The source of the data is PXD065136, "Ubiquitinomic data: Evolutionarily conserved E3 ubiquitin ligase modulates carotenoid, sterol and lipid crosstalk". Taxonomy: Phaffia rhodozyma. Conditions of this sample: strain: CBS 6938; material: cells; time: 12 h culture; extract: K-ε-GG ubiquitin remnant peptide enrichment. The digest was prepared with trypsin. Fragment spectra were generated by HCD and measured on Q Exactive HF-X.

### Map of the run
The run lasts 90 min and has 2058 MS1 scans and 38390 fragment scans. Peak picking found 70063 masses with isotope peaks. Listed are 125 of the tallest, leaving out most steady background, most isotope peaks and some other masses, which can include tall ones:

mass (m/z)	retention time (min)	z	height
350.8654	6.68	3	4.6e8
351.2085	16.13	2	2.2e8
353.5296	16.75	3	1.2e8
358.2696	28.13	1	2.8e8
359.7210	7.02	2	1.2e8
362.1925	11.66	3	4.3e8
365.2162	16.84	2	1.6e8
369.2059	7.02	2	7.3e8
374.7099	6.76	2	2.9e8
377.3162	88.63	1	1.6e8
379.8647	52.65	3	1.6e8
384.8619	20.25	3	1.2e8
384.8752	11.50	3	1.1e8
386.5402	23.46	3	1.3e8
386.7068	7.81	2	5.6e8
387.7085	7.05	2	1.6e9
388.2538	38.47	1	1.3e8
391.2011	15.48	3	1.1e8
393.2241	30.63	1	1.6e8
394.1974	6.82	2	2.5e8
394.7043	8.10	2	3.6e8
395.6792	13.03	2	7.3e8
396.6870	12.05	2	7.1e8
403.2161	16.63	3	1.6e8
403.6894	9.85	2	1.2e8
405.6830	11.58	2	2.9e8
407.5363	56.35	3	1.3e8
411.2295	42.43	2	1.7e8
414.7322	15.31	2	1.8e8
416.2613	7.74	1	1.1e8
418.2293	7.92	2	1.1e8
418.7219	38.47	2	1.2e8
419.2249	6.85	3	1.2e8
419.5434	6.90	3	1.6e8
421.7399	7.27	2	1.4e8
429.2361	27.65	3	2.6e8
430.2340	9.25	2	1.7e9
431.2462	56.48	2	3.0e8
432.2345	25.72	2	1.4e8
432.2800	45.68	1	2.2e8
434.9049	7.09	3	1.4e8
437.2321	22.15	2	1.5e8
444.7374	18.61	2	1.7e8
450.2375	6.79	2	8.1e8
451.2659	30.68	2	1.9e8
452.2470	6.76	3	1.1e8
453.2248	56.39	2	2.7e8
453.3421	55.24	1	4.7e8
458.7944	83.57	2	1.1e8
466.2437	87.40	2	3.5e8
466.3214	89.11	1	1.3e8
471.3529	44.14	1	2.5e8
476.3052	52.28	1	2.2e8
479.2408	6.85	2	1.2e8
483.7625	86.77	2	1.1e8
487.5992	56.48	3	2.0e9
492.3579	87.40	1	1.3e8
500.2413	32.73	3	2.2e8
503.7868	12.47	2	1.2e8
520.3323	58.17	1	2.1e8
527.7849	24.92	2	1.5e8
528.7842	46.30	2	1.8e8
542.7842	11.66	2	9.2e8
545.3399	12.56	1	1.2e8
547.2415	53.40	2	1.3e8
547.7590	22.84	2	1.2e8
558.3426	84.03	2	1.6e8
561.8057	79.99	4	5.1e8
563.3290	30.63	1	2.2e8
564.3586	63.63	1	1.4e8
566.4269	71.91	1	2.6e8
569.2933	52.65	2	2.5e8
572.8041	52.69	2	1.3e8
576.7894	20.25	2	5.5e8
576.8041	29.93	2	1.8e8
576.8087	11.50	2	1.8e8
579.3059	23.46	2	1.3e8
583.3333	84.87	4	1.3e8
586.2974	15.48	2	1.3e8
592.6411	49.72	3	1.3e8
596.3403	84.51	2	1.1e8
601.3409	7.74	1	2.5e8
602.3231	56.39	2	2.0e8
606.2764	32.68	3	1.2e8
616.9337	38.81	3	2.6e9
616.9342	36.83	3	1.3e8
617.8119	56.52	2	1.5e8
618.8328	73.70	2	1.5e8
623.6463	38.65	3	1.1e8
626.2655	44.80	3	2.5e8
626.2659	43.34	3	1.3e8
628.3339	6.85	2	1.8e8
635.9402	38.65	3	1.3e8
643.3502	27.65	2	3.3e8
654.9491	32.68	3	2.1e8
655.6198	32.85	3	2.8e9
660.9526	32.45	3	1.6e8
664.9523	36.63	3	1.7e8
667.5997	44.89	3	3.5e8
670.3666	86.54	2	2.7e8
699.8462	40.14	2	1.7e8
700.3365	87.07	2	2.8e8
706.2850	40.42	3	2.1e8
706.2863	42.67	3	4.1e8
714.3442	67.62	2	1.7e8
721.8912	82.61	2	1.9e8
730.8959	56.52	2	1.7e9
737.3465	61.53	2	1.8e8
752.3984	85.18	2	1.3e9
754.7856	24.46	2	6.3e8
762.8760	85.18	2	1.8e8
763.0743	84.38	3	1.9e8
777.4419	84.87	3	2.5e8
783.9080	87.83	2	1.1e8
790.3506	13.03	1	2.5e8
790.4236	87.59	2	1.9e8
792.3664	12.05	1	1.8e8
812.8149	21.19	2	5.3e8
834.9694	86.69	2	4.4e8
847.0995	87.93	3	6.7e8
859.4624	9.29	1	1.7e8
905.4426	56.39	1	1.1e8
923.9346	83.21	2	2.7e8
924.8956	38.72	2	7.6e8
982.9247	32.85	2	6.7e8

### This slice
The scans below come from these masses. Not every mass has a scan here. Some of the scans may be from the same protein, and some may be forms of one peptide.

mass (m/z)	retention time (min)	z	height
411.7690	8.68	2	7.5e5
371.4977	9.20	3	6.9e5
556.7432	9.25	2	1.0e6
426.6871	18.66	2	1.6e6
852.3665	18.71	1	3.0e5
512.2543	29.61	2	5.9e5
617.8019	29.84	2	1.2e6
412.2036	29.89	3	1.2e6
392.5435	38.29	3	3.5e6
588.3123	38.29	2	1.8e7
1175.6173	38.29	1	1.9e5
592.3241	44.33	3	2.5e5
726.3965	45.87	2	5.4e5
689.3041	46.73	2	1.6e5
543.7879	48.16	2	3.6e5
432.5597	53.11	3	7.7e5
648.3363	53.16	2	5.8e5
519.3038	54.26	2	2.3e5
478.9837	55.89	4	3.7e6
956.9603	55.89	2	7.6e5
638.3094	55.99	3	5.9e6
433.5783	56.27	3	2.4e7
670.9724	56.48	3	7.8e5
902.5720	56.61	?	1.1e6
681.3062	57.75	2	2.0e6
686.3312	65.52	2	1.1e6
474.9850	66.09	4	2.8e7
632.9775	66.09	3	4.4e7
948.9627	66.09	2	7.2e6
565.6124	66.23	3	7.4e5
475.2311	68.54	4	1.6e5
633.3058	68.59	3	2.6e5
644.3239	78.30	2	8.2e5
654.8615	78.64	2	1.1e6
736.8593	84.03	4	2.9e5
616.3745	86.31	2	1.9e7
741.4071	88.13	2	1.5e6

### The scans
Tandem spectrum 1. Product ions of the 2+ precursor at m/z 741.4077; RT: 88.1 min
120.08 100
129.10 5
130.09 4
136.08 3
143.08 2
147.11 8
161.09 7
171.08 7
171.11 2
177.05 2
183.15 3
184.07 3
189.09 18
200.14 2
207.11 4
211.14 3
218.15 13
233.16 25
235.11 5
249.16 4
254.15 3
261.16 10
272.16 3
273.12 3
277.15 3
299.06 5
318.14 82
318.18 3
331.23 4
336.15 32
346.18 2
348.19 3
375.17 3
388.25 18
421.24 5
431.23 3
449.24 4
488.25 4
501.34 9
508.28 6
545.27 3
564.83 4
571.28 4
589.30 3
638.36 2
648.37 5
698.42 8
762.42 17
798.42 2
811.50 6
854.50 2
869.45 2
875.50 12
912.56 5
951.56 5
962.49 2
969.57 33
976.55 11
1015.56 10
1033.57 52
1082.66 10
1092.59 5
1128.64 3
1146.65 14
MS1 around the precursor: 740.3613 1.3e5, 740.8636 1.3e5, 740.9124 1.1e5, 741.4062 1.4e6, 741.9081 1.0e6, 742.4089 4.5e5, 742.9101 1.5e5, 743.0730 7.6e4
Peak annotations: {"imm. F": 120.08, "y1-H2O": 129.10, "y1-NH3": 130.09, "y1": 147.11, "a2": 161.09, "b2-H2O": 171.08, "internal LG": 171.11, "b2": 189.09, "y2-H2O": 200.14, "internal SF-CO": 207.11, "y2": 218.15, "internal FL-CO": 233.16, "internal SF": 235.11, "internal LGT-H2O": 254.15, "internal FL": 261.16, "internal LGT": 272.16, "b3-H2O": 318.14, "internal FLG": 318.18, "y3": 331.23, "b3": 336.15, "internal SFL": 348.19, "internal LNM[+15.9949]": 375.17, "y4": 388.25, "a4": 421.24, "b4-H2O": 431.23, "b4": 449.24, "b5-H2O": 488.25, "y5": 501.34, "y10-H2O++": 508.28, "y11-H2O++": 564.83, "b6-H2O": 589.30, "y12-H2O++": 638.36, "y6": 648.37, "y7-CH4SO": 698.42, "y7": 762.42, "y8-CH4SO": 811.50, "y8": 875.50, "y10-CH4SO": 969.57, "y9": 976.55, "y10-H2O": 1015.56, "y10": 1033.57, "y11-CH4SO": 1082.66, "y11-H2O": 1128.64, "y11": 1146.65}
Sequences that fit:
1. TSFLGTLNM[+15.9949]LGLAK, 99%
Protein: UDP-glucuronate decarboxylase (A0A0F7SHV6, Phaffia rhodozyma)

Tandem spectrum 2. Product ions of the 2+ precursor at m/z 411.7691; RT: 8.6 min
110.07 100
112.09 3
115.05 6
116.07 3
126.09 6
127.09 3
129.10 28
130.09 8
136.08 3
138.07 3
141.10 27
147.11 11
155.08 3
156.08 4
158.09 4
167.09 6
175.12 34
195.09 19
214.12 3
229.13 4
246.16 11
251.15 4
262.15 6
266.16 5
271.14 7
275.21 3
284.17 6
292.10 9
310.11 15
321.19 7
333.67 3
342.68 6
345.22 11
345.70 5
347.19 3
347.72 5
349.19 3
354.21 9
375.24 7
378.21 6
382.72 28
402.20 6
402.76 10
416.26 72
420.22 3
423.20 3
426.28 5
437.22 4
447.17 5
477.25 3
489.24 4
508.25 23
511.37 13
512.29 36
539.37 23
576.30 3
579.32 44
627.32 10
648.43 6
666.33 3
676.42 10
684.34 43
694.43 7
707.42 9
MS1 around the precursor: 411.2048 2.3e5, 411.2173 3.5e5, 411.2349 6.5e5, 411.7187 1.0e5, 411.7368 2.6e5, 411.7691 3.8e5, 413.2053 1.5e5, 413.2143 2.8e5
Peak annotations: none made
Sequences that fit: unknown

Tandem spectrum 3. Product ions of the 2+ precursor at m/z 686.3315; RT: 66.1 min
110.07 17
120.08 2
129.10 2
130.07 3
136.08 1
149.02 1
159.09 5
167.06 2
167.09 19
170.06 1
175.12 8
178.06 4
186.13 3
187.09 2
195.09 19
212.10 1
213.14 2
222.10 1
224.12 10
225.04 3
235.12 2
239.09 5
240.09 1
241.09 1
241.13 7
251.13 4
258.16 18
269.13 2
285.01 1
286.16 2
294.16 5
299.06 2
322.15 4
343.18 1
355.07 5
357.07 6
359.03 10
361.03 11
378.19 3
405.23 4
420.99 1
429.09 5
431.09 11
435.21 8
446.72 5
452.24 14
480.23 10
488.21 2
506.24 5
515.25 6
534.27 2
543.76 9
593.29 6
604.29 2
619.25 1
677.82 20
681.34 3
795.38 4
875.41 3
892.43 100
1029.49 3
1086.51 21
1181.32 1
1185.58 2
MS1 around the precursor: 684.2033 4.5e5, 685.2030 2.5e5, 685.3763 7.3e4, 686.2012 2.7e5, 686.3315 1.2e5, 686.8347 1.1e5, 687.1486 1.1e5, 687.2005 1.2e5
Peak annotations: {"imm. H": 110.07, "imm. F": 120.08, "imm. W": 159.09, "internal GH-CO": 167.09, "y1": 175.12, "internal GH": 195.09, "internal PN": 212.10, "internal HP": 235.12, "a2": 258.16, "b2": 286.16, "internal VGH": 294.16, "b3": 343.18, "y3": 405.23, "y7++": 446.72, "a4": 452.24, "b4": 480.23, "internal PNFE": 488.21, "y8-H2O++": 506.24, "y8++": 515.25, "y4": 534.27, "y9++": 543.76, "y10++": 593.29, "internal PNFEM": 619.25, "precursor-NH3++": 677.82, "y5": 681.34, "y6": 795.38, "y7-NH3": 875.41, "y7": 892.43, "y8": 1029.49, "y9": 1086.51, "y10": 1185.58}
Sequences that fit:
1. WVGHPNFEMVR, 90%
Protein: UDP-glucuronate decarboxylase (A0A0F7SHV6, Phaffia rhodozyma)

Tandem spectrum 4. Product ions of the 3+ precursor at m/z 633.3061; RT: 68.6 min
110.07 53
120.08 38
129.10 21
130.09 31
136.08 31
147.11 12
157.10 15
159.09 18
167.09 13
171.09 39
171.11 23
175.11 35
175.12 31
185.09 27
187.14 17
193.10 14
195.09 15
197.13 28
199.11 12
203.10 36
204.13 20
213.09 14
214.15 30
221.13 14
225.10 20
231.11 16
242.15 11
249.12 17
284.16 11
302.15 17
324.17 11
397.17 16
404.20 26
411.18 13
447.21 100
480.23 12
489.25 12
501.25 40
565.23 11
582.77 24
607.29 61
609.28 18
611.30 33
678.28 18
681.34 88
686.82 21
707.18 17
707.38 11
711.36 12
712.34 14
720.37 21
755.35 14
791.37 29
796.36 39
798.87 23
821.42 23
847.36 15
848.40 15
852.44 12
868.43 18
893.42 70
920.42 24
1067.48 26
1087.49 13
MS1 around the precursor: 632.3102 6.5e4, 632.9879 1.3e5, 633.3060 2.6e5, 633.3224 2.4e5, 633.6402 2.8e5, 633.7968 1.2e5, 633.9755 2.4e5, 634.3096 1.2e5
Peak annotations: {"imm. H": 110.07, "imm. F": 120.08, "internal VG-CO": 129.10, "internal VG": 157.10, "imm. W": 159.09, "internal GH-CO": 167.09, "a2": 175.11, "y1": 175.12, "b2-H2O": 185.09, "internal GH": 195.09, "b2": 203.10, "internal PN[+0.9840]": 213.09, "internal SH": 225.10, "b3-H2O": 284.16, "internal VSH": 324.17, "internal SHW": 411.18, "y7++": 447.21, "internal HWVG": 480.23, "b11++": 609.28, "y5": 681.34, "y11++": 686.82, "b6": 712.34, "y12++": 755.35, "y6": 796.36, "y13++": 798.87, "y14++": 848.40, "b8": 868.43, "y7": 893.42, "y9": 1087.49}
Sequences that fit:
1. TTVSHWVGHPN[+0.9840]FEMVR, 99%
Protein: UDP-glucuronate decarboxylase (A0A0F7SHV6, Phaffia rhodozyma)

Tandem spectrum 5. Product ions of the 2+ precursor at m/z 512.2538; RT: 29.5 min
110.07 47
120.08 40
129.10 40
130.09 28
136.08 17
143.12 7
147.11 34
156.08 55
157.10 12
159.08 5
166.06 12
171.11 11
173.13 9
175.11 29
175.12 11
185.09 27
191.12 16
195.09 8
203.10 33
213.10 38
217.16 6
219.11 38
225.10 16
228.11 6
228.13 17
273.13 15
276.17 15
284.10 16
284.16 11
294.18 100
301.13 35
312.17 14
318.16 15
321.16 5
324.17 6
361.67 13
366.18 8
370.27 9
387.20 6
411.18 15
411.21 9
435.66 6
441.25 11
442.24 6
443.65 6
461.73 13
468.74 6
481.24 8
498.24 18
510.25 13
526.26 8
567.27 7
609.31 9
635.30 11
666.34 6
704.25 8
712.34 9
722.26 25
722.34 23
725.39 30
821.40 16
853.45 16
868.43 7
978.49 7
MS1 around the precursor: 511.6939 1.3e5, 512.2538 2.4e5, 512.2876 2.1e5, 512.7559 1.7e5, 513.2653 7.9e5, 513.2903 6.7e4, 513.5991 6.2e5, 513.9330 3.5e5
Against scan 4, the neutral mass is about 874.40 Da lighter. Shared peaks include that scan's b2, b6 and b8. Moved by the same mass, divided by the ion's charge: scan 4's y12++ to 318.16 (y5++ here), y13++ to 361.67 (y6++ here), y14++ to 411.21 (y7++ here).
Peak annotations: {"imm. H": 110.07, "y1": 156.08, "a2": 175.11, "b2-H2O": 185.09, "y2-H2O": 195.09, "b2": 203.10, "y2": 213.10, "b3-H2O": 284.16, "y3": 312.17, "y5++": 318.16, "internal VSH": 324.17, "y6++": 361.67, "internal SHW": 411.18, "y7++": 411.21, "y8++": 461.73, "y4": 498.24, "internal VSHW": 510.25, "b5": 526.26, "y5": 635.30, "b6": 712.34, "y6": 722.34, "y7": 821.40, "b8": 868.43}
Sequences that fit:
1. TTVSHWVGH, 99%
Protein: UDP-glucuronate decarboxylase (A0A0F7SHV6, Phaffia rhodozyma)

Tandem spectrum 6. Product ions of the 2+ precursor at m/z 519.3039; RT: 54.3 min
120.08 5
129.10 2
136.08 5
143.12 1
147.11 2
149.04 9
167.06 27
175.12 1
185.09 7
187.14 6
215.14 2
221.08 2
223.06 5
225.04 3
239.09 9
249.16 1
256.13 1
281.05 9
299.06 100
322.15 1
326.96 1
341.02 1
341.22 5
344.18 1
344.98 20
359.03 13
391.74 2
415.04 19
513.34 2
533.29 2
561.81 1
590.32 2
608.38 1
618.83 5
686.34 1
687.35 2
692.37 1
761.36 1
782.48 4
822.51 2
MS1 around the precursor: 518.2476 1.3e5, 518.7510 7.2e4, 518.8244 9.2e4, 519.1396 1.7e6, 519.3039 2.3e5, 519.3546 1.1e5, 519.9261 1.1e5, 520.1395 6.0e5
Peak annotations: {"y1-H2O": 129.10, "y1": 147.11, "b2": 185.09, "b3": 256.13, "y8++": 391.74, "y5": 513.34, "y8": 782.48}
Sequences that fit:
1. [+42.0106]-AAAPATPVLGK, 90%
Protein: UDP-glucuronate decarboxylase (A0A0F7SHV6, Phaffia rhodozyma)

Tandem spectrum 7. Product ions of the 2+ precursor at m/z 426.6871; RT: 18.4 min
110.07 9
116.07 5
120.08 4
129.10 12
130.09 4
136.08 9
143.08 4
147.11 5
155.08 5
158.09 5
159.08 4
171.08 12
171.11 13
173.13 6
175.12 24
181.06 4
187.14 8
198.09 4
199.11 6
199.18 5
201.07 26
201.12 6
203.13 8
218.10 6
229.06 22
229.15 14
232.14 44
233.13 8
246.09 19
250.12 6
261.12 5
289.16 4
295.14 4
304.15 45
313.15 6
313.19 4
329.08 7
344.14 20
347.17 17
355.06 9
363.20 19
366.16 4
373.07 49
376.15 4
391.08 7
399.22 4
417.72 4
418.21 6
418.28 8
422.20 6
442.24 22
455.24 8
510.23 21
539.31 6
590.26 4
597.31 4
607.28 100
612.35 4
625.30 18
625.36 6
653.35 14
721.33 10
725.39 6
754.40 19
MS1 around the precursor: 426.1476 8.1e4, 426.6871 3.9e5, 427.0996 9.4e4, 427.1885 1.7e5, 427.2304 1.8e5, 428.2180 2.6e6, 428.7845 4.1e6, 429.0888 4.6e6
Peak annotations: {"imm. Y": 136.08, "y1-NH3": 158.09, "y1": 175.12, "a2": 218.10, "b2-NH3": 229.06, "y2": 232.14, "internal PY-CO": 233.13, "b2": 246.09, "internal PY": 261.12, "y5-H2O++": 295.14, "y5++": 304.15, "y3": 347.17, "internal PYD": 376.15, "y4": 510.23, "y5-NH3": 590.26, "y5": 607.28, "y6": 721.33}
Sequences that fit:
1. MNPYDGR, 99%
Protein: UDP-glucuronate decarboxylase (A0A0F7SHV6, Phaffia rhodozyma)

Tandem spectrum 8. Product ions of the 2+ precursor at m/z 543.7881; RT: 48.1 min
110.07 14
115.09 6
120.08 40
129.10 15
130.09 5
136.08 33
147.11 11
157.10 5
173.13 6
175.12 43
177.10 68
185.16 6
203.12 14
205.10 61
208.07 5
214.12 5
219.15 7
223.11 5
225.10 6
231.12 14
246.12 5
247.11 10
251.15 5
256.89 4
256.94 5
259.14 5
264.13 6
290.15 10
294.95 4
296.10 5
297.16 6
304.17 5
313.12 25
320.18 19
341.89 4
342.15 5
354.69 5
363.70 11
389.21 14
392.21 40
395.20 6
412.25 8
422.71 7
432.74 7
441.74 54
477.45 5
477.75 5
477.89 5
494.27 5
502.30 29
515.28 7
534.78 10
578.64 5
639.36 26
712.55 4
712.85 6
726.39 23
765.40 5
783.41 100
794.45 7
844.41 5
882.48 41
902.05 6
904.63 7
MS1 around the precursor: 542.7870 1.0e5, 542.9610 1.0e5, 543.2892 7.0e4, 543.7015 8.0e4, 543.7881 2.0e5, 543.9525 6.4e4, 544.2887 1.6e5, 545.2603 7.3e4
Peak annotations: {"imm. H": 110.07, "imm. F": 120.08, "internal VG-CO": 129.10, "internal VG": 157.10, "y1": 175.12, "a2": 177.10, "b2": 205.10, "internal SH": 225.10, "internal HL": 251.15, "y2": 290.15, "b3": 304.17, "y5++": 320.18, "y6-H2O++": 354.69, "y6++": 363.70, "y3": 389.21, "y7++": 392.21, "internal GSHL": 395.20, "y8-H2O++": 432.74, "y8++": 441.74, "y4": 502.30, "y9++": 515.28, "precursor-H2O++": 534.78, "y5": 639.36, "y6": 726.39, "y7-H2O": 765.40, "y7": 783.41, "y8": 882.48}
Sequences that fit:
1. GFVGSHLVDR, 99%
Protein: UDP-glucuronate decarboxylase (A0A0F7SHV6, Phaffia rhodozyma)

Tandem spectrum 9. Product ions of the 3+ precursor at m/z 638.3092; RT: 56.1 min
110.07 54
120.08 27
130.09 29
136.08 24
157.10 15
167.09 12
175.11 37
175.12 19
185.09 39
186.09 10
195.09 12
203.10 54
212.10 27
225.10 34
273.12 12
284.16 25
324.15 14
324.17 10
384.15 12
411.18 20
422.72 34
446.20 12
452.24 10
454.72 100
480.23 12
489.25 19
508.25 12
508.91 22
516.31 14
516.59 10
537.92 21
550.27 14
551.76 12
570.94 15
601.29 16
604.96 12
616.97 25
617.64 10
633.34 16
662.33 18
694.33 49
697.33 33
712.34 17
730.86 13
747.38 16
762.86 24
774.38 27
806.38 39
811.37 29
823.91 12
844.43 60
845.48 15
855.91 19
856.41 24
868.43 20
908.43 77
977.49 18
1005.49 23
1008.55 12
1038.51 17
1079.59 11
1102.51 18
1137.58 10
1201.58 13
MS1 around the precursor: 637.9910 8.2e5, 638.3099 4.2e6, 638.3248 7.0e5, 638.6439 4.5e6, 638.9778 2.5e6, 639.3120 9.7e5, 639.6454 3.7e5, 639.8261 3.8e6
Against scan 4, the neutral mass is about 15.01 Da heavier. Recurring here: scan 4's b2, b6, b8 and y1. Shifted by that mass, divided by the ion's charge: that scan's y6 to 811.37, y7 to 908.43, y7++ to 454.72, y9 to 1102.51, y11++ to 694.33.
Peak annotations: {"imm. H": 110.07, "imm. F": 120.08, "internal VG": 157.10, "internal GH-CO": 167.09, "a2": 175.11, "y1": 175.12, "b2-H2O": 185.09, "internal GH": 195.09, "b2": 203.10, "internal PN": 212.10, "internal SH": 225.10, "b3-H2O": 284.16, "internal HW": 324.15, "internal VSH": 324.17, "internal SHW": 411.18, "y7-CH4SO++": 422.72, "y7-NH3++": 446.20, "y7++": 454.72, "internal HWVG": 480.23, "b5-H2O": 508.25, "y13+++": 537.92, "y4": 550.27, "y9++": 551.76, "y14+++": 570.94, "y10++": 601.29, "precursor-CH4SO+++": 616.97, "y5-CH4SO": 633.34, "y11-CH4SO++": 662.33, "y11++": 694.33, "y5": 697.33, "b6": 712.34, "y12-CH4SO++": 730.86, "y6-CH4SO": 747.38, "y12++": 762.86, "y13-CH4SO++": 774.38, "y13++": 806.38, "y6": 811.37, "y14-CH4SO++": 823.91, "y7-CH4SO": 844.43, "y14++": 855.91, "y14++ iso1": 856.41, "b8": 868.43, "y7": 908.43, "a9": 977.49, "b9": 1005.49, "y9-CH4SO": 1038.51, "y9": 1102.51, "y10-CH4SO": 1137.58, "y10": 1201.58}
Sequences that fit:
1. TTVSHWVGHPNFEM[+15.9949]VR, 99%
Protein: UDP-glucuronate decarboxylase (A0A0F7SHV6, Phaffia rhodozyma)

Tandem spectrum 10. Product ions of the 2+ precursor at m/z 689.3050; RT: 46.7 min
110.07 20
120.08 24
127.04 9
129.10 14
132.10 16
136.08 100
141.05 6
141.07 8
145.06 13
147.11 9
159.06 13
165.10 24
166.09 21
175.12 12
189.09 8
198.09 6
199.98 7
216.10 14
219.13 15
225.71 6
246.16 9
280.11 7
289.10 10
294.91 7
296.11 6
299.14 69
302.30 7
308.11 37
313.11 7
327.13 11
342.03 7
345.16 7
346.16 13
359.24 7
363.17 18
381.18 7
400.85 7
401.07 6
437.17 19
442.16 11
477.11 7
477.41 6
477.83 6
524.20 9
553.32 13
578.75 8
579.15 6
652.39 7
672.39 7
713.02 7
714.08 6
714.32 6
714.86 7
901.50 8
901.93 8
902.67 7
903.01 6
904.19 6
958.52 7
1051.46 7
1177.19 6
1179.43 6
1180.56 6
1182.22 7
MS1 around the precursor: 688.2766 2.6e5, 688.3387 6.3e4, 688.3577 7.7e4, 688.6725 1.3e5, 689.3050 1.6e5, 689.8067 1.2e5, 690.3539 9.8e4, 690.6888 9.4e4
Peak annotations: {"y1": 132.10, "imm. Y": 136.08, "y2": 219.13, "a2": 299.14, "b2": 327.13, "b3": 442.16, "y9": 1051.46}
Sequences that fit:
1. YYDAK[+114.0429]M[+15.9949]AEGSI, 90%
Protein: UDP-glucuronate decarboxylase (A0A0F7SHV6, Phaffia rhodozyma)

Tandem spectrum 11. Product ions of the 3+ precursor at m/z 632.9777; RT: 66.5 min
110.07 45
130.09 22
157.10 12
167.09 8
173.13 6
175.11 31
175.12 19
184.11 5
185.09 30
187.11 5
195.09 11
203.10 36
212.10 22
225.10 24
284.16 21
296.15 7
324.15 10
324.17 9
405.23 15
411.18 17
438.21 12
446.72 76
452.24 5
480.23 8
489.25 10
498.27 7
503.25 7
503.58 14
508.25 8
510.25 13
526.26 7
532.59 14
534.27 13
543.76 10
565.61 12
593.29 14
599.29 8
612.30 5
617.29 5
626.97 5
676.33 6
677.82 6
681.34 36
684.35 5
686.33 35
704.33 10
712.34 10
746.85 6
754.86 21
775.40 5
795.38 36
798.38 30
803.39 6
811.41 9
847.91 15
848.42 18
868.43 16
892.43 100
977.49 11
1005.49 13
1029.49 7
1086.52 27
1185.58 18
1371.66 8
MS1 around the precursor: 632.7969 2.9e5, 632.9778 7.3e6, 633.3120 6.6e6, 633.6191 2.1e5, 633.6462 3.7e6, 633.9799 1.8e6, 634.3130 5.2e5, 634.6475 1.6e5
Against scan 4, this peptide measures about 0.99 Da lighter. Shared peaks include that scan's b2, b6, b8, y1 and y5. Shifted by that mass, divided by the ion's charge: scan 4's y6 to 795.38, y7 to 892.43, y7++ to 446.72, y9 to 1086.52, y11++ to 686.33.
Peak annotations: {"imm. H": 110.07, "internal VG": 157.10, "internal GH-CO": 167.09, "a2": 175.11, "y1": 175.12, "internal PN-CO": 184.11, "b2-H2O": 185.09, "internal VS": 187.11, "internal GH": 195.09, "b2": 203.10, "internal PN": 212.10, "internal SH": 225.10, "b3-H2O": 284.16, "internal HW-CO": 296.15, "internal HW": 324.15, "internal VSH": 324.17, "y3": 405.23, "internal SHW": 411.18, "y7-NH3++": 438.21, "y7++": 446.72, "internal HWVG": 480.23, "a5": 498.27, "b9++": 503.25, "b5-H2O": 508.25, "internal VSHW": 510.25, "b5": 526.26, "y13+++": 532.59, "y4": 534.27, "y9++": 543.76, "y14+++": 565.61, "y10++": 593.29, "y15+++": 599.29, "precursor-H2O+++": 626.97, "y11-NH3++": 677.82, "y5": 681.34, "a6": 684.35, "y11++": 686.33, "b6": 712.34, "b13++": 746.85, "y12++": 754.86, "y6": 795.38, "y13++": 798.38, "b7": 811.41, "y14++": 847.91, "y14++ iso1": 848.42, "b8": 868.43, "y7": 892.43, "a9": 977.49, "b9": 1005.49, "y8": 1029.49, "y9": 1086.52, "y10": 1185.58, "y11": 1371.66}
Sequences that fit:
1. TTVSHWVGHPNFEMVR, 99%
Protein: UDP-glucuronate decarboxylase (A0A0F7SHV6, Phaffia rhodozyma)

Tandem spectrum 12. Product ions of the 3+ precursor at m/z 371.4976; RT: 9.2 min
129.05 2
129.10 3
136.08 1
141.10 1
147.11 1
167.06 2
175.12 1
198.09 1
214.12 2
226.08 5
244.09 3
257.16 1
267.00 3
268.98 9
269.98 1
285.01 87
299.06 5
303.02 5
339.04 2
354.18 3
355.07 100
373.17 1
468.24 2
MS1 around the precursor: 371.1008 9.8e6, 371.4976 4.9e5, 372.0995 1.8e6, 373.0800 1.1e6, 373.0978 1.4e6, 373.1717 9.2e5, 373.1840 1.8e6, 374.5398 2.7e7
Peak annotations: {"imm. Y": 136.08, "y1": 175.12}
Sequences that fit:
1. AC[+57.0215]YDEGK[+114.0429]R, 60%
2. other, 40%
Protein: UDP-glucuronate decarboxylase (A0A0F7SHV6, Phaffia rhodozyma), if the peptide is right

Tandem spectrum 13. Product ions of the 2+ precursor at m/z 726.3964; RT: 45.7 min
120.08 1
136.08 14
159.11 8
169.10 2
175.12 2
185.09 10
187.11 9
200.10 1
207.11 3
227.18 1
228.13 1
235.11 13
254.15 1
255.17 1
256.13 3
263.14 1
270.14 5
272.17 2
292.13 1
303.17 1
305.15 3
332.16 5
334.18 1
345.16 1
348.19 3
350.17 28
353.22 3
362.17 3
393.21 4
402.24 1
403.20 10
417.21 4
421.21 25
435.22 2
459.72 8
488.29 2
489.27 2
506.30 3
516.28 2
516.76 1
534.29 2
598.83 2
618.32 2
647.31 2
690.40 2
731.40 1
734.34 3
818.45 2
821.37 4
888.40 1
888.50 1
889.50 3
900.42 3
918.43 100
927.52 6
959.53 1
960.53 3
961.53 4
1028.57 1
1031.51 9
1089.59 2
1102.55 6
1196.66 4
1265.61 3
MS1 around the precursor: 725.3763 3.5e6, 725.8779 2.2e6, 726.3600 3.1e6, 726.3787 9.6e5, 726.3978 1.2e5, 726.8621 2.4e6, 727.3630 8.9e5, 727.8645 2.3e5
Against scan 6, this peptide measures about 414.18 Da heavier. Shared peaks include scan 6's b2 and b3. Moved by the same mass, divided by the ion's charge: that scan's y5 to 927.52 (y8 here), y8 to 1196.66 (y11 here), y8++ to 598.83 (y11++ here).
Peak annotations: {"b2": 185.09, "a3": 228.13, "b3": 256.13, "y11++": 598.83, "y5": 618.32, "y6": 731.40, "y8": 927.52, "y9": 1028.57, "y11": 1196.66}
Sequences that fit:
1. [+42.0106]-AAAPATPVLGKDGK[+114.0429], 80%
2. [+42.0106]-AAAPATPVLGK[+114.0429]DGK, 10%
Localization is not certain.
Protein: UDP-glucuronate decarboxylase (A0A0F7SHV6, Phaffia rhodozyma)
Likely co-fragmented peptide: SVYALPSSSNSSPR [z=2] - y1 175.12, b2 187.11, y2 272.17, b3 350.17, b4 421.21, b5 534.29, y6 647.31, y7 734.34, y8 821.37, y9 918.43, y10 1031.51, y11 1102.55, y12 1265.61

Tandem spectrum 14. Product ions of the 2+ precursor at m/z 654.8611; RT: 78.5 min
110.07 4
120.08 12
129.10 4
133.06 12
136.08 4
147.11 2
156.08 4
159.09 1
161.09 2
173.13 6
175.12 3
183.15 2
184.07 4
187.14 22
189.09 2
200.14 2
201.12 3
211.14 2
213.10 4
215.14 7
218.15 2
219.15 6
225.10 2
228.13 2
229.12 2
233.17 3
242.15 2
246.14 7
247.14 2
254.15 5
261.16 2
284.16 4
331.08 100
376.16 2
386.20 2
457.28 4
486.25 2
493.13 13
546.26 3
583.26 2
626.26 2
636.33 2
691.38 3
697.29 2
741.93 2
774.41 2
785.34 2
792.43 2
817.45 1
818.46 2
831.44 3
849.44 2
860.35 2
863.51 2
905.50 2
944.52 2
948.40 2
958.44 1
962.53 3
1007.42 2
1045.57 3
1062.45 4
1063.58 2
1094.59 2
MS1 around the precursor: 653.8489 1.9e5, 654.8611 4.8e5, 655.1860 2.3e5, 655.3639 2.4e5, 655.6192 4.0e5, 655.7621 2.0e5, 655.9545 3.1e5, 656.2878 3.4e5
Peak annotations: {"imm. F": 120.08, "y1": 133.06, "a2": 187.14, "b2": 215.14, "y2-H2O": 228.13, "y2-NH3": 229.12, "y2": 246.14, "y4-H2O": 386.20, "b3": 457.28, "b6-H2O": 774.41, "b6": 792.43, "b7": 905.50, "b8-H2O": 944.52, "b8": 962.53, "b9-H2O": 1045.57, "b9": 1063.58, "y9": 1094.59}
Sequences that fit:
1. TIK[+114.0429]TSFLGTLN, 99%
Protein: UDP-glucuronate decarboxylase (A0A0F7SHV6, Phaffia rhodozyma)

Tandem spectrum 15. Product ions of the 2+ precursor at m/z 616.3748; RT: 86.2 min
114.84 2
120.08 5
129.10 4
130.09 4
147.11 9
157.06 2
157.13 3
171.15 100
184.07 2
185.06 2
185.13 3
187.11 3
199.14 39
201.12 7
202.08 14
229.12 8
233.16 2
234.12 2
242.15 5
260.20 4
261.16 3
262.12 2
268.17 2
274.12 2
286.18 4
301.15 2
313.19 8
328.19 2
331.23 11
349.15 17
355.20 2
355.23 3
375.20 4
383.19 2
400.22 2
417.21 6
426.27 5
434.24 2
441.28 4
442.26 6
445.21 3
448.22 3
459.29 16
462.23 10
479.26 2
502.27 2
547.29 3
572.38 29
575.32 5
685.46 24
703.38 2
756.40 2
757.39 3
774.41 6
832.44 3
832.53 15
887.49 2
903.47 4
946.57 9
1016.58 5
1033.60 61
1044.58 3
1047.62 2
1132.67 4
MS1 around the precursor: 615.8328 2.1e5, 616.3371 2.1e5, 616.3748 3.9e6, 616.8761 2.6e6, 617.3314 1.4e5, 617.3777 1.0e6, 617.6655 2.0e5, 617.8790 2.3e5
Peak annotations: {"imm. F": 120.08, "y1-H2O": 129.10, "y1-NH3": 130.09, "y1": 147.11, "internal AL-CO": 157.13, "a2": 171.15, "internal SN-H2O": 184.07, "internal AL": 185.13, "internal VS": 187.11, "b2": 199.14, "internal SN": 202.08, "internal FI-CO": 233.16, "internal NF-CO": 234.12, "internal IQ": 242.15, "y2": 260.20, "internal FI": 261.16, "internal NF": 262.12, "b3-H2O": 268.17, "b3": 286.18, "internal VSN": 301.15, "internal IQA": 313.19, "y3": 331.23, "internal SNF": 349.15, "internal IIQ": 355.23, "internal NFI": 375.20, "b4-NH3": 383.19, "b4": 400.22, "internal IIQA": 426.27, "y4-H2O": 441.28, "y4-NH3": 442.26, "internal VSNF": 448.22, "y4": 459.29, "internal SNFI": 462.23, "b5": 547.29, "y5": 572.38, "y6": 685.46, "y7": 832.53, "y8": 946.57, "y9-NH3": 1016.58, "y9": 1033.60, "y10": 1132.67}
Sequences that fit:
1. VVSNFIIQALK, 99%
Protein: UDP-glucuronate decarboxylase (A0A0F7SHV6, Phaffia rhodozyma)

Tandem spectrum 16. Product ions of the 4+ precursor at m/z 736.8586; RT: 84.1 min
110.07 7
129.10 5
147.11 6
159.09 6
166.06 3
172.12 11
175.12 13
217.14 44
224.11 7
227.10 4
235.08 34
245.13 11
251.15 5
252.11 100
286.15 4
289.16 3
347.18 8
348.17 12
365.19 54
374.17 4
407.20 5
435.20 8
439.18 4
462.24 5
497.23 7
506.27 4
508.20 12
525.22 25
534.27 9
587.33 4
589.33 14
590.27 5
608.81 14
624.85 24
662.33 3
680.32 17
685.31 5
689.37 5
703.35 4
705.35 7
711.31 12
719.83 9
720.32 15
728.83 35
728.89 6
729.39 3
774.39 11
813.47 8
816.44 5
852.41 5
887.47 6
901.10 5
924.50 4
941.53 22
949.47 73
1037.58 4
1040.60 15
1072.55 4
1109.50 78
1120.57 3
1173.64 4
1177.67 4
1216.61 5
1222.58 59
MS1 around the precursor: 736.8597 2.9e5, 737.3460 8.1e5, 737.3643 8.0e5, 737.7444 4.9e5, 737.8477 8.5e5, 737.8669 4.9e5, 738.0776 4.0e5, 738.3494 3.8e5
Peak annotations: none made
Sequences that fit: not identified

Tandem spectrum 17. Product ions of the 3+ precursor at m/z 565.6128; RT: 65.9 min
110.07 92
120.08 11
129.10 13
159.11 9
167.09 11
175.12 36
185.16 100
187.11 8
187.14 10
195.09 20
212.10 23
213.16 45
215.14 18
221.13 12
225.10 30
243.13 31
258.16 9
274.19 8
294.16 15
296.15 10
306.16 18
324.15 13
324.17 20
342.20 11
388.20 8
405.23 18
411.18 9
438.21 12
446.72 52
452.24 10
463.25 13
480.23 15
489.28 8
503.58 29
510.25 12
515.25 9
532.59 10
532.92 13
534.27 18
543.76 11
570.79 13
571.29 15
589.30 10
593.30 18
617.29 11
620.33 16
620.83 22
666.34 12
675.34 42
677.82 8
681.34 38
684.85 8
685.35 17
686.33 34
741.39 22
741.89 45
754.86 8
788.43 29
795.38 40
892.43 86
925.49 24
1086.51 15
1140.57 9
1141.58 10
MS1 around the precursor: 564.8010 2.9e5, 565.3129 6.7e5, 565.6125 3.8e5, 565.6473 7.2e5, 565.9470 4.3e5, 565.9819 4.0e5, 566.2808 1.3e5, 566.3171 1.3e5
Against scan 11, this peptide measures about 202.09 Da lighter. Recurring here: scan 11's y7, y7++, y9, y9++, y10++, y11++, y12++ and y13+++. Moved by the same mass: scan 11's b5 to 324.17 (b3 here), b6 to 510.25 (b4 here), b8 to 666.34 (b6 here).
Peak annotations: {"imm. H": 110.07, "imm. F": 120.08, "a2": 159.11, "internal GH-CO": 167.09, "y1": 175.12, "b2": 187.11, "internal GH": 195.09, "internal PN": 212.10, "internal SH": 225.10, "y2": 274.19, "internal VGH": 294.16, "internal HW-CO": 296.15, "b3-H2O": 306.16, "internal HW": 324.15, "b3": 324.17, "y3-NH3": 388.20, "y3": 405.23, "internal SHW": 411.18, "y7-NH3++": 438.21, "y7++": 446.72, "internal HWVG": 480.23, "y12+++": 503.58, "b4": 510.25, "y8++": 515.25, "y13+++": 532.59, "y13+++ iso1": 532.92, "y4": 534.27, "y9++": 543.76, "y10++": 593.30, "b6": 666.34, "y11-NH3++": 677.82, "y5": 681.34, "y11++": 686.33, "y12++": 754.86, "y6": 795.38, "y7": 892.43, "y9": 1086.51}
Sequences that fit:
1. VSHWVGHPNFEMVR, 99%
Protein: UDP-glucuronate decarboxylase (A0A0F7SHV6, Phaffia rhodozyma)

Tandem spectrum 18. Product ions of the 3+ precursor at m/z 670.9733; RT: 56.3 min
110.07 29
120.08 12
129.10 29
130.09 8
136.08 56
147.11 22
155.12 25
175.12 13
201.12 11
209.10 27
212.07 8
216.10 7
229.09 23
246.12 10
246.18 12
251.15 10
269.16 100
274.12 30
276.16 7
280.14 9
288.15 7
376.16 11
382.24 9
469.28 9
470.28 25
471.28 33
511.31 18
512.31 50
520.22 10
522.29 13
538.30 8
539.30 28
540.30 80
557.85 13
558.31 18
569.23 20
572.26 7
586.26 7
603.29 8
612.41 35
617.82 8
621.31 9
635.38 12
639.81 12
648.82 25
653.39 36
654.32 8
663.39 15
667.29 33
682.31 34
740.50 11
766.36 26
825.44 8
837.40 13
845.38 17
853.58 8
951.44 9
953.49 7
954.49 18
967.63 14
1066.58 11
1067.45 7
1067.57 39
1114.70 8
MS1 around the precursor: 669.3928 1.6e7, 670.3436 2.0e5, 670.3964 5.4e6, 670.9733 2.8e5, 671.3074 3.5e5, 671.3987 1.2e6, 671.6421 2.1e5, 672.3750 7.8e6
Peak annotations: {"imm. H": 110.07, "imm. F": 120.08, "y1-H2O": 129.10, "y1-NH3": 130.09, "imm. Y": 136.08, "y1": 147.11, "b2": 209.10, "y2": 276.16, "b3": 280.14, "y4": 520.22, "b6": 569.23, "a7": 654.32, "y5": 667.29, "b7": 682.31, "y6": 766.36, "y7": 837.40, "b8": 845.38, "y8": 951.44}
Sequences that fit:
1. AHASSDLYTNNAVFDEEK, 99%
Protein: UDP-glucuronate decarboxylase (A0A0F7SHV6, Phaffia rhodozyma)
Likely co-fragmented peptide: NNFNLKPGVIVK [z=2] - b2 229.09, y2 246.18, b3 376.16, b5 603.29, y6 612.41, y7 740.50, y8 853.58, y9 967.63, y10 1114.70

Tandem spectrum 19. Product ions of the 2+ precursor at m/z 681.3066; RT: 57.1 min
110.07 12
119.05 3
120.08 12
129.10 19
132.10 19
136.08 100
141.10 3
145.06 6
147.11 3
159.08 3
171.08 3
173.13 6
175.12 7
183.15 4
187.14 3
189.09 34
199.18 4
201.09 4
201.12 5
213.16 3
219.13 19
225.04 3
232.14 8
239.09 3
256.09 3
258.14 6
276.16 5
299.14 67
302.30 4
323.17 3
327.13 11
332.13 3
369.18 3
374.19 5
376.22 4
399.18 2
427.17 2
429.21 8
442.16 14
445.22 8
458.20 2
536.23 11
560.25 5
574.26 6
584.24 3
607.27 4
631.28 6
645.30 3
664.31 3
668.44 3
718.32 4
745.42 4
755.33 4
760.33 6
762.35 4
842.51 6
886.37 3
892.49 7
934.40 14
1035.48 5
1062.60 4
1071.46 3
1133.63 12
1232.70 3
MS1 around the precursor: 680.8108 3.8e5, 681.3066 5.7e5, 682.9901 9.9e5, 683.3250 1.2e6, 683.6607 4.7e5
Relative to scan 10, the neutral mass is about 16.00 Da lighter. Shared peaks include scan 10's b2, b3, y1 and y2. Moved by the same mass: that scan's y9 to 1035.48.
Peak annotations: {"y1": 132.10, "imm. Y": 136.08, "internal GS": 145.06, "internal AE": 201.09, "y2-H2O": 201.12, "y2": 219.13, "y3-H2O": 258.14, "y3": 276.16, "a2": 299.14, "b2": 327.13, "internal MAE": 332.13, "internal K[+114.0429]M": 374.19, "internal DAK[+114.0429]": 429.21, "b3": 442.16, "internal AK[+114.0429]M": 445.22, "internal DAK[+114.0429]M": 560.25, "internal K[+114.0429]MAE": 574.26, "y6": 607.27, "b5": 755.33, "b6": 886.37, "y9": 1035.48}
Sequences that fit:
1. YYDAK[+114.0429]MAEGSI, 99%
Protein: UDP-glucuronate decarboxylase (A0A0F7SHV6, Phaffia rhodozyma)

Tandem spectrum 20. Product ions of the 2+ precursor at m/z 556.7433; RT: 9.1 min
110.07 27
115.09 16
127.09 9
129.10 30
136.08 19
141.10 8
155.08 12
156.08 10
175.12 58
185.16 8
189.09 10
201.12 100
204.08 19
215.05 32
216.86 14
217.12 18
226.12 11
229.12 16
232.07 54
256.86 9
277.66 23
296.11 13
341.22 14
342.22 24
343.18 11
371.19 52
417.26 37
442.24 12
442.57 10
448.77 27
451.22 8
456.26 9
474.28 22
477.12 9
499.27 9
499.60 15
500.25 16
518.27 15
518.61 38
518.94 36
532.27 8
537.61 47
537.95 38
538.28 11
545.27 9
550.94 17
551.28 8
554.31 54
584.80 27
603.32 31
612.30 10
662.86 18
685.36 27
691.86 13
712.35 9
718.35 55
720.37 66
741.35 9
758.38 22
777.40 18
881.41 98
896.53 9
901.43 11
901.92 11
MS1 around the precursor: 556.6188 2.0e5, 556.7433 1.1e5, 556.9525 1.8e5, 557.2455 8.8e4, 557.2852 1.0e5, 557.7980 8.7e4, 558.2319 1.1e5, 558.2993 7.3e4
Peak annotations: {"imm. Y": 136.08, "y1": 175.12, "a2": 204.08, "b2": 232.07, "y2": 417.26, "y3": 474.28, "y4": 603.32, "y5": 718.35, "y6": 881.41}
Sequences that fit:
1. AC[+57.0215]YDEGK[+114.0429]R, 99%
Protein: UDP-glucuronate decarboxylase (A0A0F7SHV6, Phaffia rhodozyma)

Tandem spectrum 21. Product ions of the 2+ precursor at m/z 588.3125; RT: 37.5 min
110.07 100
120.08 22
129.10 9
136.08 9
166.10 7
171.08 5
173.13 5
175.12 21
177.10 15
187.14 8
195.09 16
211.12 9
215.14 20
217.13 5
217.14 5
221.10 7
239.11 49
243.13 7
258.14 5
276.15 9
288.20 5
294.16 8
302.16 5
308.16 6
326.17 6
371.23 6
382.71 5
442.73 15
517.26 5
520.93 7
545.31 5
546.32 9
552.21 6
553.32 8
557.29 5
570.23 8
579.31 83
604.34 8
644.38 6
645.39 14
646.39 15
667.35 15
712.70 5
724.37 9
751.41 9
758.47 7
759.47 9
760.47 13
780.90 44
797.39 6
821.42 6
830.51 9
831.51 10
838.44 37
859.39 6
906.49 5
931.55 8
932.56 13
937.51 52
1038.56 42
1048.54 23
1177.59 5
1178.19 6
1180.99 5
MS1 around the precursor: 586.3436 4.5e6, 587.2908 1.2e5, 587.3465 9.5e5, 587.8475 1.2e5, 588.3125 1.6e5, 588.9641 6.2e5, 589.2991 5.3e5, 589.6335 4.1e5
Peak annotations: {"imm. H": 110.07, "imm. F": 120.08, "y1": 175.12, "internal TL-CO": 187.14, "a2": 211.12, "internal TL": 215.14, "b2-H2O": 221.10, "b2": 239.11, "precursor-H2O++": 579.31, "y5": 604.34, "y6": 751.41, "y7-NH3": 821.42, "y7": 838.44, "y8": 937.51, "y9": 1038.56}
Sequences that fit:
1. HTVSFSTLQR, 99%
Protein: UDP-glucuronate decarboxylase (A0A0F7SHV6, Phaffia rhodozyma)

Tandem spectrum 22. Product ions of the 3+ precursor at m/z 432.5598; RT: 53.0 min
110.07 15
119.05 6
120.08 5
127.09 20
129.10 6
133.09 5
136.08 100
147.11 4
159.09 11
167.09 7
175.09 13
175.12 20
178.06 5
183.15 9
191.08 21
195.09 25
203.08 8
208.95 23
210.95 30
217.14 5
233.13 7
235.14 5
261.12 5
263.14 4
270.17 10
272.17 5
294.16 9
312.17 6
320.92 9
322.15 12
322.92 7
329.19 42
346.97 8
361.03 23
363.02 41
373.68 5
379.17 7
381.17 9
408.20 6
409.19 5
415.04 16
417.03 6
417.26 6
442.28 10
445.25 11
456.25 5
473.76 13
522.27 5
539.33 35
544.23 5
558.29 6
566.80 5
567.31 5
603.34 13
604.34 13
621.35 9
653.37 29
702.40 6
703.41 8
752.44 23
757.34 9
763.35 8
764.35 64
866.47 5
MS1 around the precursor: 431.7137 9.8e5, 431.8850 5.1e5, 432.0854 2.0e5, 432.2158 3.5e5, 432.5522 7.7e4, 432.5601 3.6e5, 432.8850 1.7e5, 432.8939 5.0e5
Peak annotations: {"imm. H": 110.07, "imm. Y": 136.08, "imm. W": 159.09, "internal GH-CO": 167.09, "y1": 175.12, "internal GH": 195.09, "y5++": 270.17, "y2": 272.17, "internal GHV": 294.16, "y3-NH3": 312.17, "b5++": 322.15, "y3": 329.19, "b6++": 379.17, "internal WGH": 381.17, "internal GHVN": 408.20, "y4": 442.28, "y8++": 445.25, "y9++": 473.76, "y5": 539.33, "b4": 544.23, "y10-NH3++": 558.29, "y10++": 566.80, "y10++ iso1": 567.31, "y6": 653.37, "y7": 752.44, "b6": 757.34}
Sequences that fit:
1. YWGHVNPIGPR, 99%
Protein: UDP-glucuronate decarboxylase (A0A0F7SHV6, Phaffia rhodozyma)

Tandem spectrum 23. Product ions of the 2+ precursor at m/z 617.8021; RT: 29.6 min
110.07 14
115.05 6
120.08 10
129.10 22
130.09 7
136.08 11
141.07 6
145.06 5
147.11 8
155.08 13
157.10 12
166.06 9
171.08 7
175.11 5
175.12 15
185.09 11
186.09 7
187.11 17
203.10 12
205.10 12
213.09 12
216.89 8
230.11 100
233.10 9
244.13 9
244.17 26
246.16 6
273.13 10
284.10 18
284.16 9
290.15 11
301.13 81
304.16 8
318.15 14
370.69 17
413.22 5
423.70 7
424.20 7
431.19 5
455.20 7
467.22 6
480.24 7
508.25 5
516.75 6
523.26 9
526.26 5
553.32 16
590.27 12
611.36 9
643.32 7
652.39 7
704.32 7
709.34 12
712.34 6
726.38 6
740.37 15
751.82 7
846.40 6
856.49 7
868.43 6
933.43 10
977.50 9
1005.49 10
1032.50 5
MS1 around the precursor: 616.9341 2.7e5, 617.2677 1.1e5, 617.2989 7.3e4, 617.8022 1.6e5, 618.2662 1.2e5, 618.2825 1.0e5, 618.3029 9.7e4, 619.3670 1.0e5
Against scan 5, the neutral mass is about 211.10 Da heavier. The peaks in common include that scan's b2, b5, b6 and b8. Moved by the same mass, divided by the ion's charge: scan 5's y2 to 424.20 (y4 here), y3 to 523.26 (y5 here), y4 to 709.34 (y6 here), y5 to 846.40 (y7 here), y5++ to 423.70 (y7++ here).
Peak annotations: {"imm. H": 110.07, "y1-H2O": 115.05, "a2": 175.11, "b2-H2O": 185.09, "b2": 203.10, "y2-NH3": 213.09, "y2": 230.11, "b3-H2O": 284.16, "y7++": 423.70, "y4": 424.20, "y8++": 467.22, "internal HWVG": 480.24, "b5-H2O": 508.25, "y9++": 516.75, "y5": 523.26, "b5": 526.26, "y6": 709.34, "b6": 712.34, "y7": 846.40, "b8": 868.43, "y8": 933.43, "a9": 977.50, "b9": 1005.49, "y9": 1032.50}
Sequences that fit:
1. TTVSHWVGHPN, 99%
Protein: UDP-glucuronate decarboxylase (A0A0F7SHV6, Phaffia rhodozyma)

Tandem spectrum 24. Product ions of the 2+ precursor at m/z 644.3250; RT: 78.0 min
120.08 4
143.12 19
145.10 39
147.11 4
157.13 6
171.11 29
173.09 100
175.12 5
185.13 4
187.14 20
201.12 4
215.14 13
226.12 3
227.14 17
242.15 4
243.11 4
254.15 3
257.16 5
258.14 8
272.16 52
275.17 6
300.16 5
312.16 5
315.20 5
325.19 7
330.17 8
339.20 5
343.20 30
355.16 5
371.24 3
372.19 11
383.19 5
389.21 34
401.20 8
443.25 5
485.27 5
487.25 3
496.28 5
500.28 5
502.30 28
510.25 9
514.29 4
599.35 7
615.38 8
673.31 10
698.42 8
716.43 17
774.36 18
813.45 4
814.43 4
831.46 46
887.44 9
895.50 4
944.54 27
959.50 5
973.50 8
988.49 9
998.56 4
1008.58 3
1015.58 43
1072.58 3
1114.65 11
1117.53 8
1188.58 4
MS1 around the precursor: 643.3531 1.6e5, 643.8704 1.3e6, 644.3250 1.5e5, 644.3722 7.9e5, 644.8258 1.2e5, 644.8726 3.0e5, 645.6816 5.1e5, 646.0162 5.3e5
Peak annotations: {"imm. F": 120.08, "a2": 143.12, "b2": 171.11, "y1": 175.12, "a3": 272.16, "b3": 300.16, "b4-H2O": 383.19, "b4": 401.20, "b5-H2O": 496.28, "y4": 510.25, "b5": 514.29, "y5": 673.31, "y6": 774.36, "y7": 887.44, "y8": 988.49, "y9": 1117.53, "y10": 1188.58}
Sequences that fit:
1. VAETLTYGFMR, 99%
Protein: UDP-glucuronate decarboxylase (A0A0F7SHV6, Phaffia rhodozyma)

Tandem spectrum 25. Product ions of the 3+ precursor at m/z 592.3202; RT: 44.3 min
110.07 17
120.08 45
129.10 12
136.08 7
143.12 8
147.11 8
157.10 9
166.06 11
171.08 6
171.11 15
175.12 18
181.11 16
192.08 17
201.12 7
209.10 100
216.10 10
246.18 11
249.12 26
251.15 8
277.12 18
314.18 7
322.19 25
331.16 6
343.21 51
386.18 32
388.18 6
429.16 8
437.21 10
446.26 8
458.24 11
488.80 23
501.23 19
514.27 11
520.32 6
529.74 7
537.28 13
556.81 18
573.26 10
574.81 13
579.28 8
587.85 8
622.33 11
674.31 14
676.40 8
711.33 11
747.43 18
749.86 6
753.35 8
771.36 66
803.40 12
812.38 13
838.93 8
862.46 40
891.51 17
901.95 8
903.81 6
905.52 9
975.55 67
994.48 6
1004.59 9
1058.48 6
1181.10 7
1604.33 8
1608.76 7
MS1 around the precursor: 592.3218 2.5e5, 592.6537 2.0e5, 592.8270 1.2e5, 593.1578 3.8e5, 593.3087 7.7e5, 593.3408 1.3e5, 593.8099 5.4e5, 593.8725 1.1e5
Peak annotations: {"imm. H": 110.07, "a2": 129.10, "b2": 157.10, "y1": 175.12, "y3": 343.21, "y7++": 386.18, "internal PTDD": 429.16, "b7++": 446.26, "y4": 458.24, "b5": 520.32, "y5": 573.26, "internal IHK[+114.0429]E": 622.33, "y6": 674.31, "y7-H2O": 753.35, "y7": 771.36, "b7": 891.51, "b8": 1004.59}
Sequences that fit:
1. VGIIHK[+114.0429]EIPTDDPAR, 99%
Protein: UDP-glucuronate decarboxylase (A0A0F7SHV6, Phaffia rhodozyma)

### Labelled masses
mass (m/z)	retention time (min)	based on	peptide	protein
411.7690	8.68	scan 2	no label	-
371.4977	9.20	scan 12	AC[+57.0215]YDEGK[+114.0429]R (uncertain)	UDP-glucuronate decarboxylase (A0A0F7SHV6), if the peptide is right
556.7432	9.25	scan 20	AC[+57.0215]YDEGK[+114.0429]R	UDP-glucuronate decarboxylase (A0A0F7SHV6)
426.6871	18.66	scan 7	MNPYDGR	UDP-glucuronate decarboxylase (A0A0F7SHV6)
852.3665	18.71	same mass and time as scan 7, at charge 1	MNPYDGR	UDP-glucuronate decarboxylase (A0A0F7SHV6)
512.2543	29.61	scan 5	TTVSHWVGH	UDP-glucuronate decarboxylase (A0A0F7SHV6)
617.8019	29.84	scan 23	TTVSHWVGHPN	UDP-glucuronate decarboxylase (A0A0F7SHV6)
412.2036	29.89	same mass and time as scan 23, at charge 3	TTVSHWVGHPN	UDP-glucuronate decarboxylase (A0A0F7SHV6)
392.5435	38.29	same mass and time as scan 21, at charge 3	HTVSFSTLQR	UDP-glucuronate decarboxylase (A0A0F7SHV6)
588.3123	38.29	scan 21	HTVSFSTLQR	UDP-glucuronate decarboxylase (A0A0F7SHV6)
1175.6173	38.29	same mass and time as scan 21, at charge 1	HTVSFSTLQR	UDP-glucuronate decarboxylase (A0A0F7SHV6)
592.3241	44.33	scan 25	VGIIHK[+114.0429]EIPTDDPAR	UDP-glucuronate decarboxylase (A0A0F7SHV6)
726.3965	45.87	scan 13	[+42.0106]-AAAPATPVLGKDGK[+114.0429] (site uncertain)	UDP-glucuronate decarboxylase (A0A0F7SHV6)
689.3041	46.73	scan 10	YYDAK[+114.0429]M[+15.9949]AEGSI	UDP-glucuronate decarboxylase (A0A0F7SHV6)
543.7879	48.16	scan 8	GFVGSHLVDR	UDP-glucuronate decarboxylase (A0A0F7SHV6)
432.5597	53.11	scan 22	YWGHVNPIGPR	UDP-glucuronate decarboxylase (A0A0F7SHV6)
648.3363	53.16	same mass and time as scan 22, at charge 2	YWGHVNPIGPR	UDP-glucuronate decarboxylase (A0A0F7SHV6)
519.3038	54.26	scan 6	[+42.0106]-AAAPATPVLGK	UDP-glucuronate decarboxylase (A0A0F7SHV6)
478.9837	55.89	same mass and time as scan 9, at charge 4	TTVSHWVGHPNFEM[+15.9949]VR	UDP-glucuronate decarboxylase (A0A0F7SHV6)
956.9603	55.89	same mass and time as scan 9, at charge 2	TTVSHWVGHPNFEM[+15.9949]VR	UDP-glucuronate decarboxylase (A0A0F7SHV6)
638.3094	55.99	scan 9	TTVSHWVGHPNFEM[+15.9949]VR	UDP-glucuronate decarboxylase (A0A0F7SHV6)
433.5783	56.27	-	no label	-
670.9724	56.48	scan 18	AHASSDLYTNNAVFDEEK	UDP-glucuronate decarboxylase (A0A0F7SHV6)
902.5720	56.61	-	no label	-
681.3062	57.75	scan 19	YYDAK[+114.0429]MAEGSI	UDP-glucuronate decarboxylase (A0A0F7SHV6)
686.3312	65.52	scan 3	WVGHPNFEMVR	UDP-glucuronate decarboxylase (A0A0F7SHV6)
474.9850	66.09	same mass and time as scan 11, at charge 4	TTVSHWVGHPNFEMVR	UDP-glucuronate decarboxylase (A0A0F7SHV6)
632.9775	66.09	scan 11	TTVSHWVGHPNFEMVR	UDP-glucuronate decarboxylase (A0A0F7SHV6)
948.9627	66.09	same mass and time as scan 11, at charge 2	TTVSHWVGHPNFEMVR	UDP-glucuronate decarboxylase (A0A0F7SHV6)
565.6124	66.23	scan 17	VSHWVGHPNFEMVR	UDP-glucuronate decarboxylase (A0A0F7SHV6)
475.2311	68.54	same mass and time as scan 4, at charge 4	TTVSHWVGHPN[+0.9840]FEMVR	UDP-glucuronate decarboxylase (A0A0F7SHV6)
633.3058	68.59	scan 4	TTVSHWVGHPN[+0.9840]FEMVR	UDP-glucuronate decarboxylase (A0A0F7SHV6)
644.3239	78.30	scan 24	VAETLTYGFMR	UDP-glucuronate decarboxylase (A0A0F7SHV6)
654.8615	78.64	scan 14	TIK[+114.0429]TSFLGTLN	UDP-glucuronate decarboxylase (A0A0F7SHV6)
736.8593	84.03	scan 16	no label	-
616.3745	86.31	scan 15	VVSNFIIQALK	UDP-glucuronate decarboxylase (A0A0F7SHV6)
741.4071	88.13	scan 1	TSFLGTLNM[+15.9949]LGLAK	UDP-glucuronate decarboxylase (A0A0F7SHV6)

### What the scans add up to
- Scans 1, 3, 4, 5, 6, 7, 8, 9, 10, 11, 13, 14, 15, 17, 18, 19, 20, 21, 22, 23, 24 and 25: 19 peptides of UDP-glucuronate decarboxylase (A0A0F7SHV6, Phaffia rhodozyma). These scans cover residues 2-15, 49-76, 98-107, 127-142, 175-191, 218-247, 266-283, 356-370 and 400-410 of its 410 residues. Scan 12 may belong here too.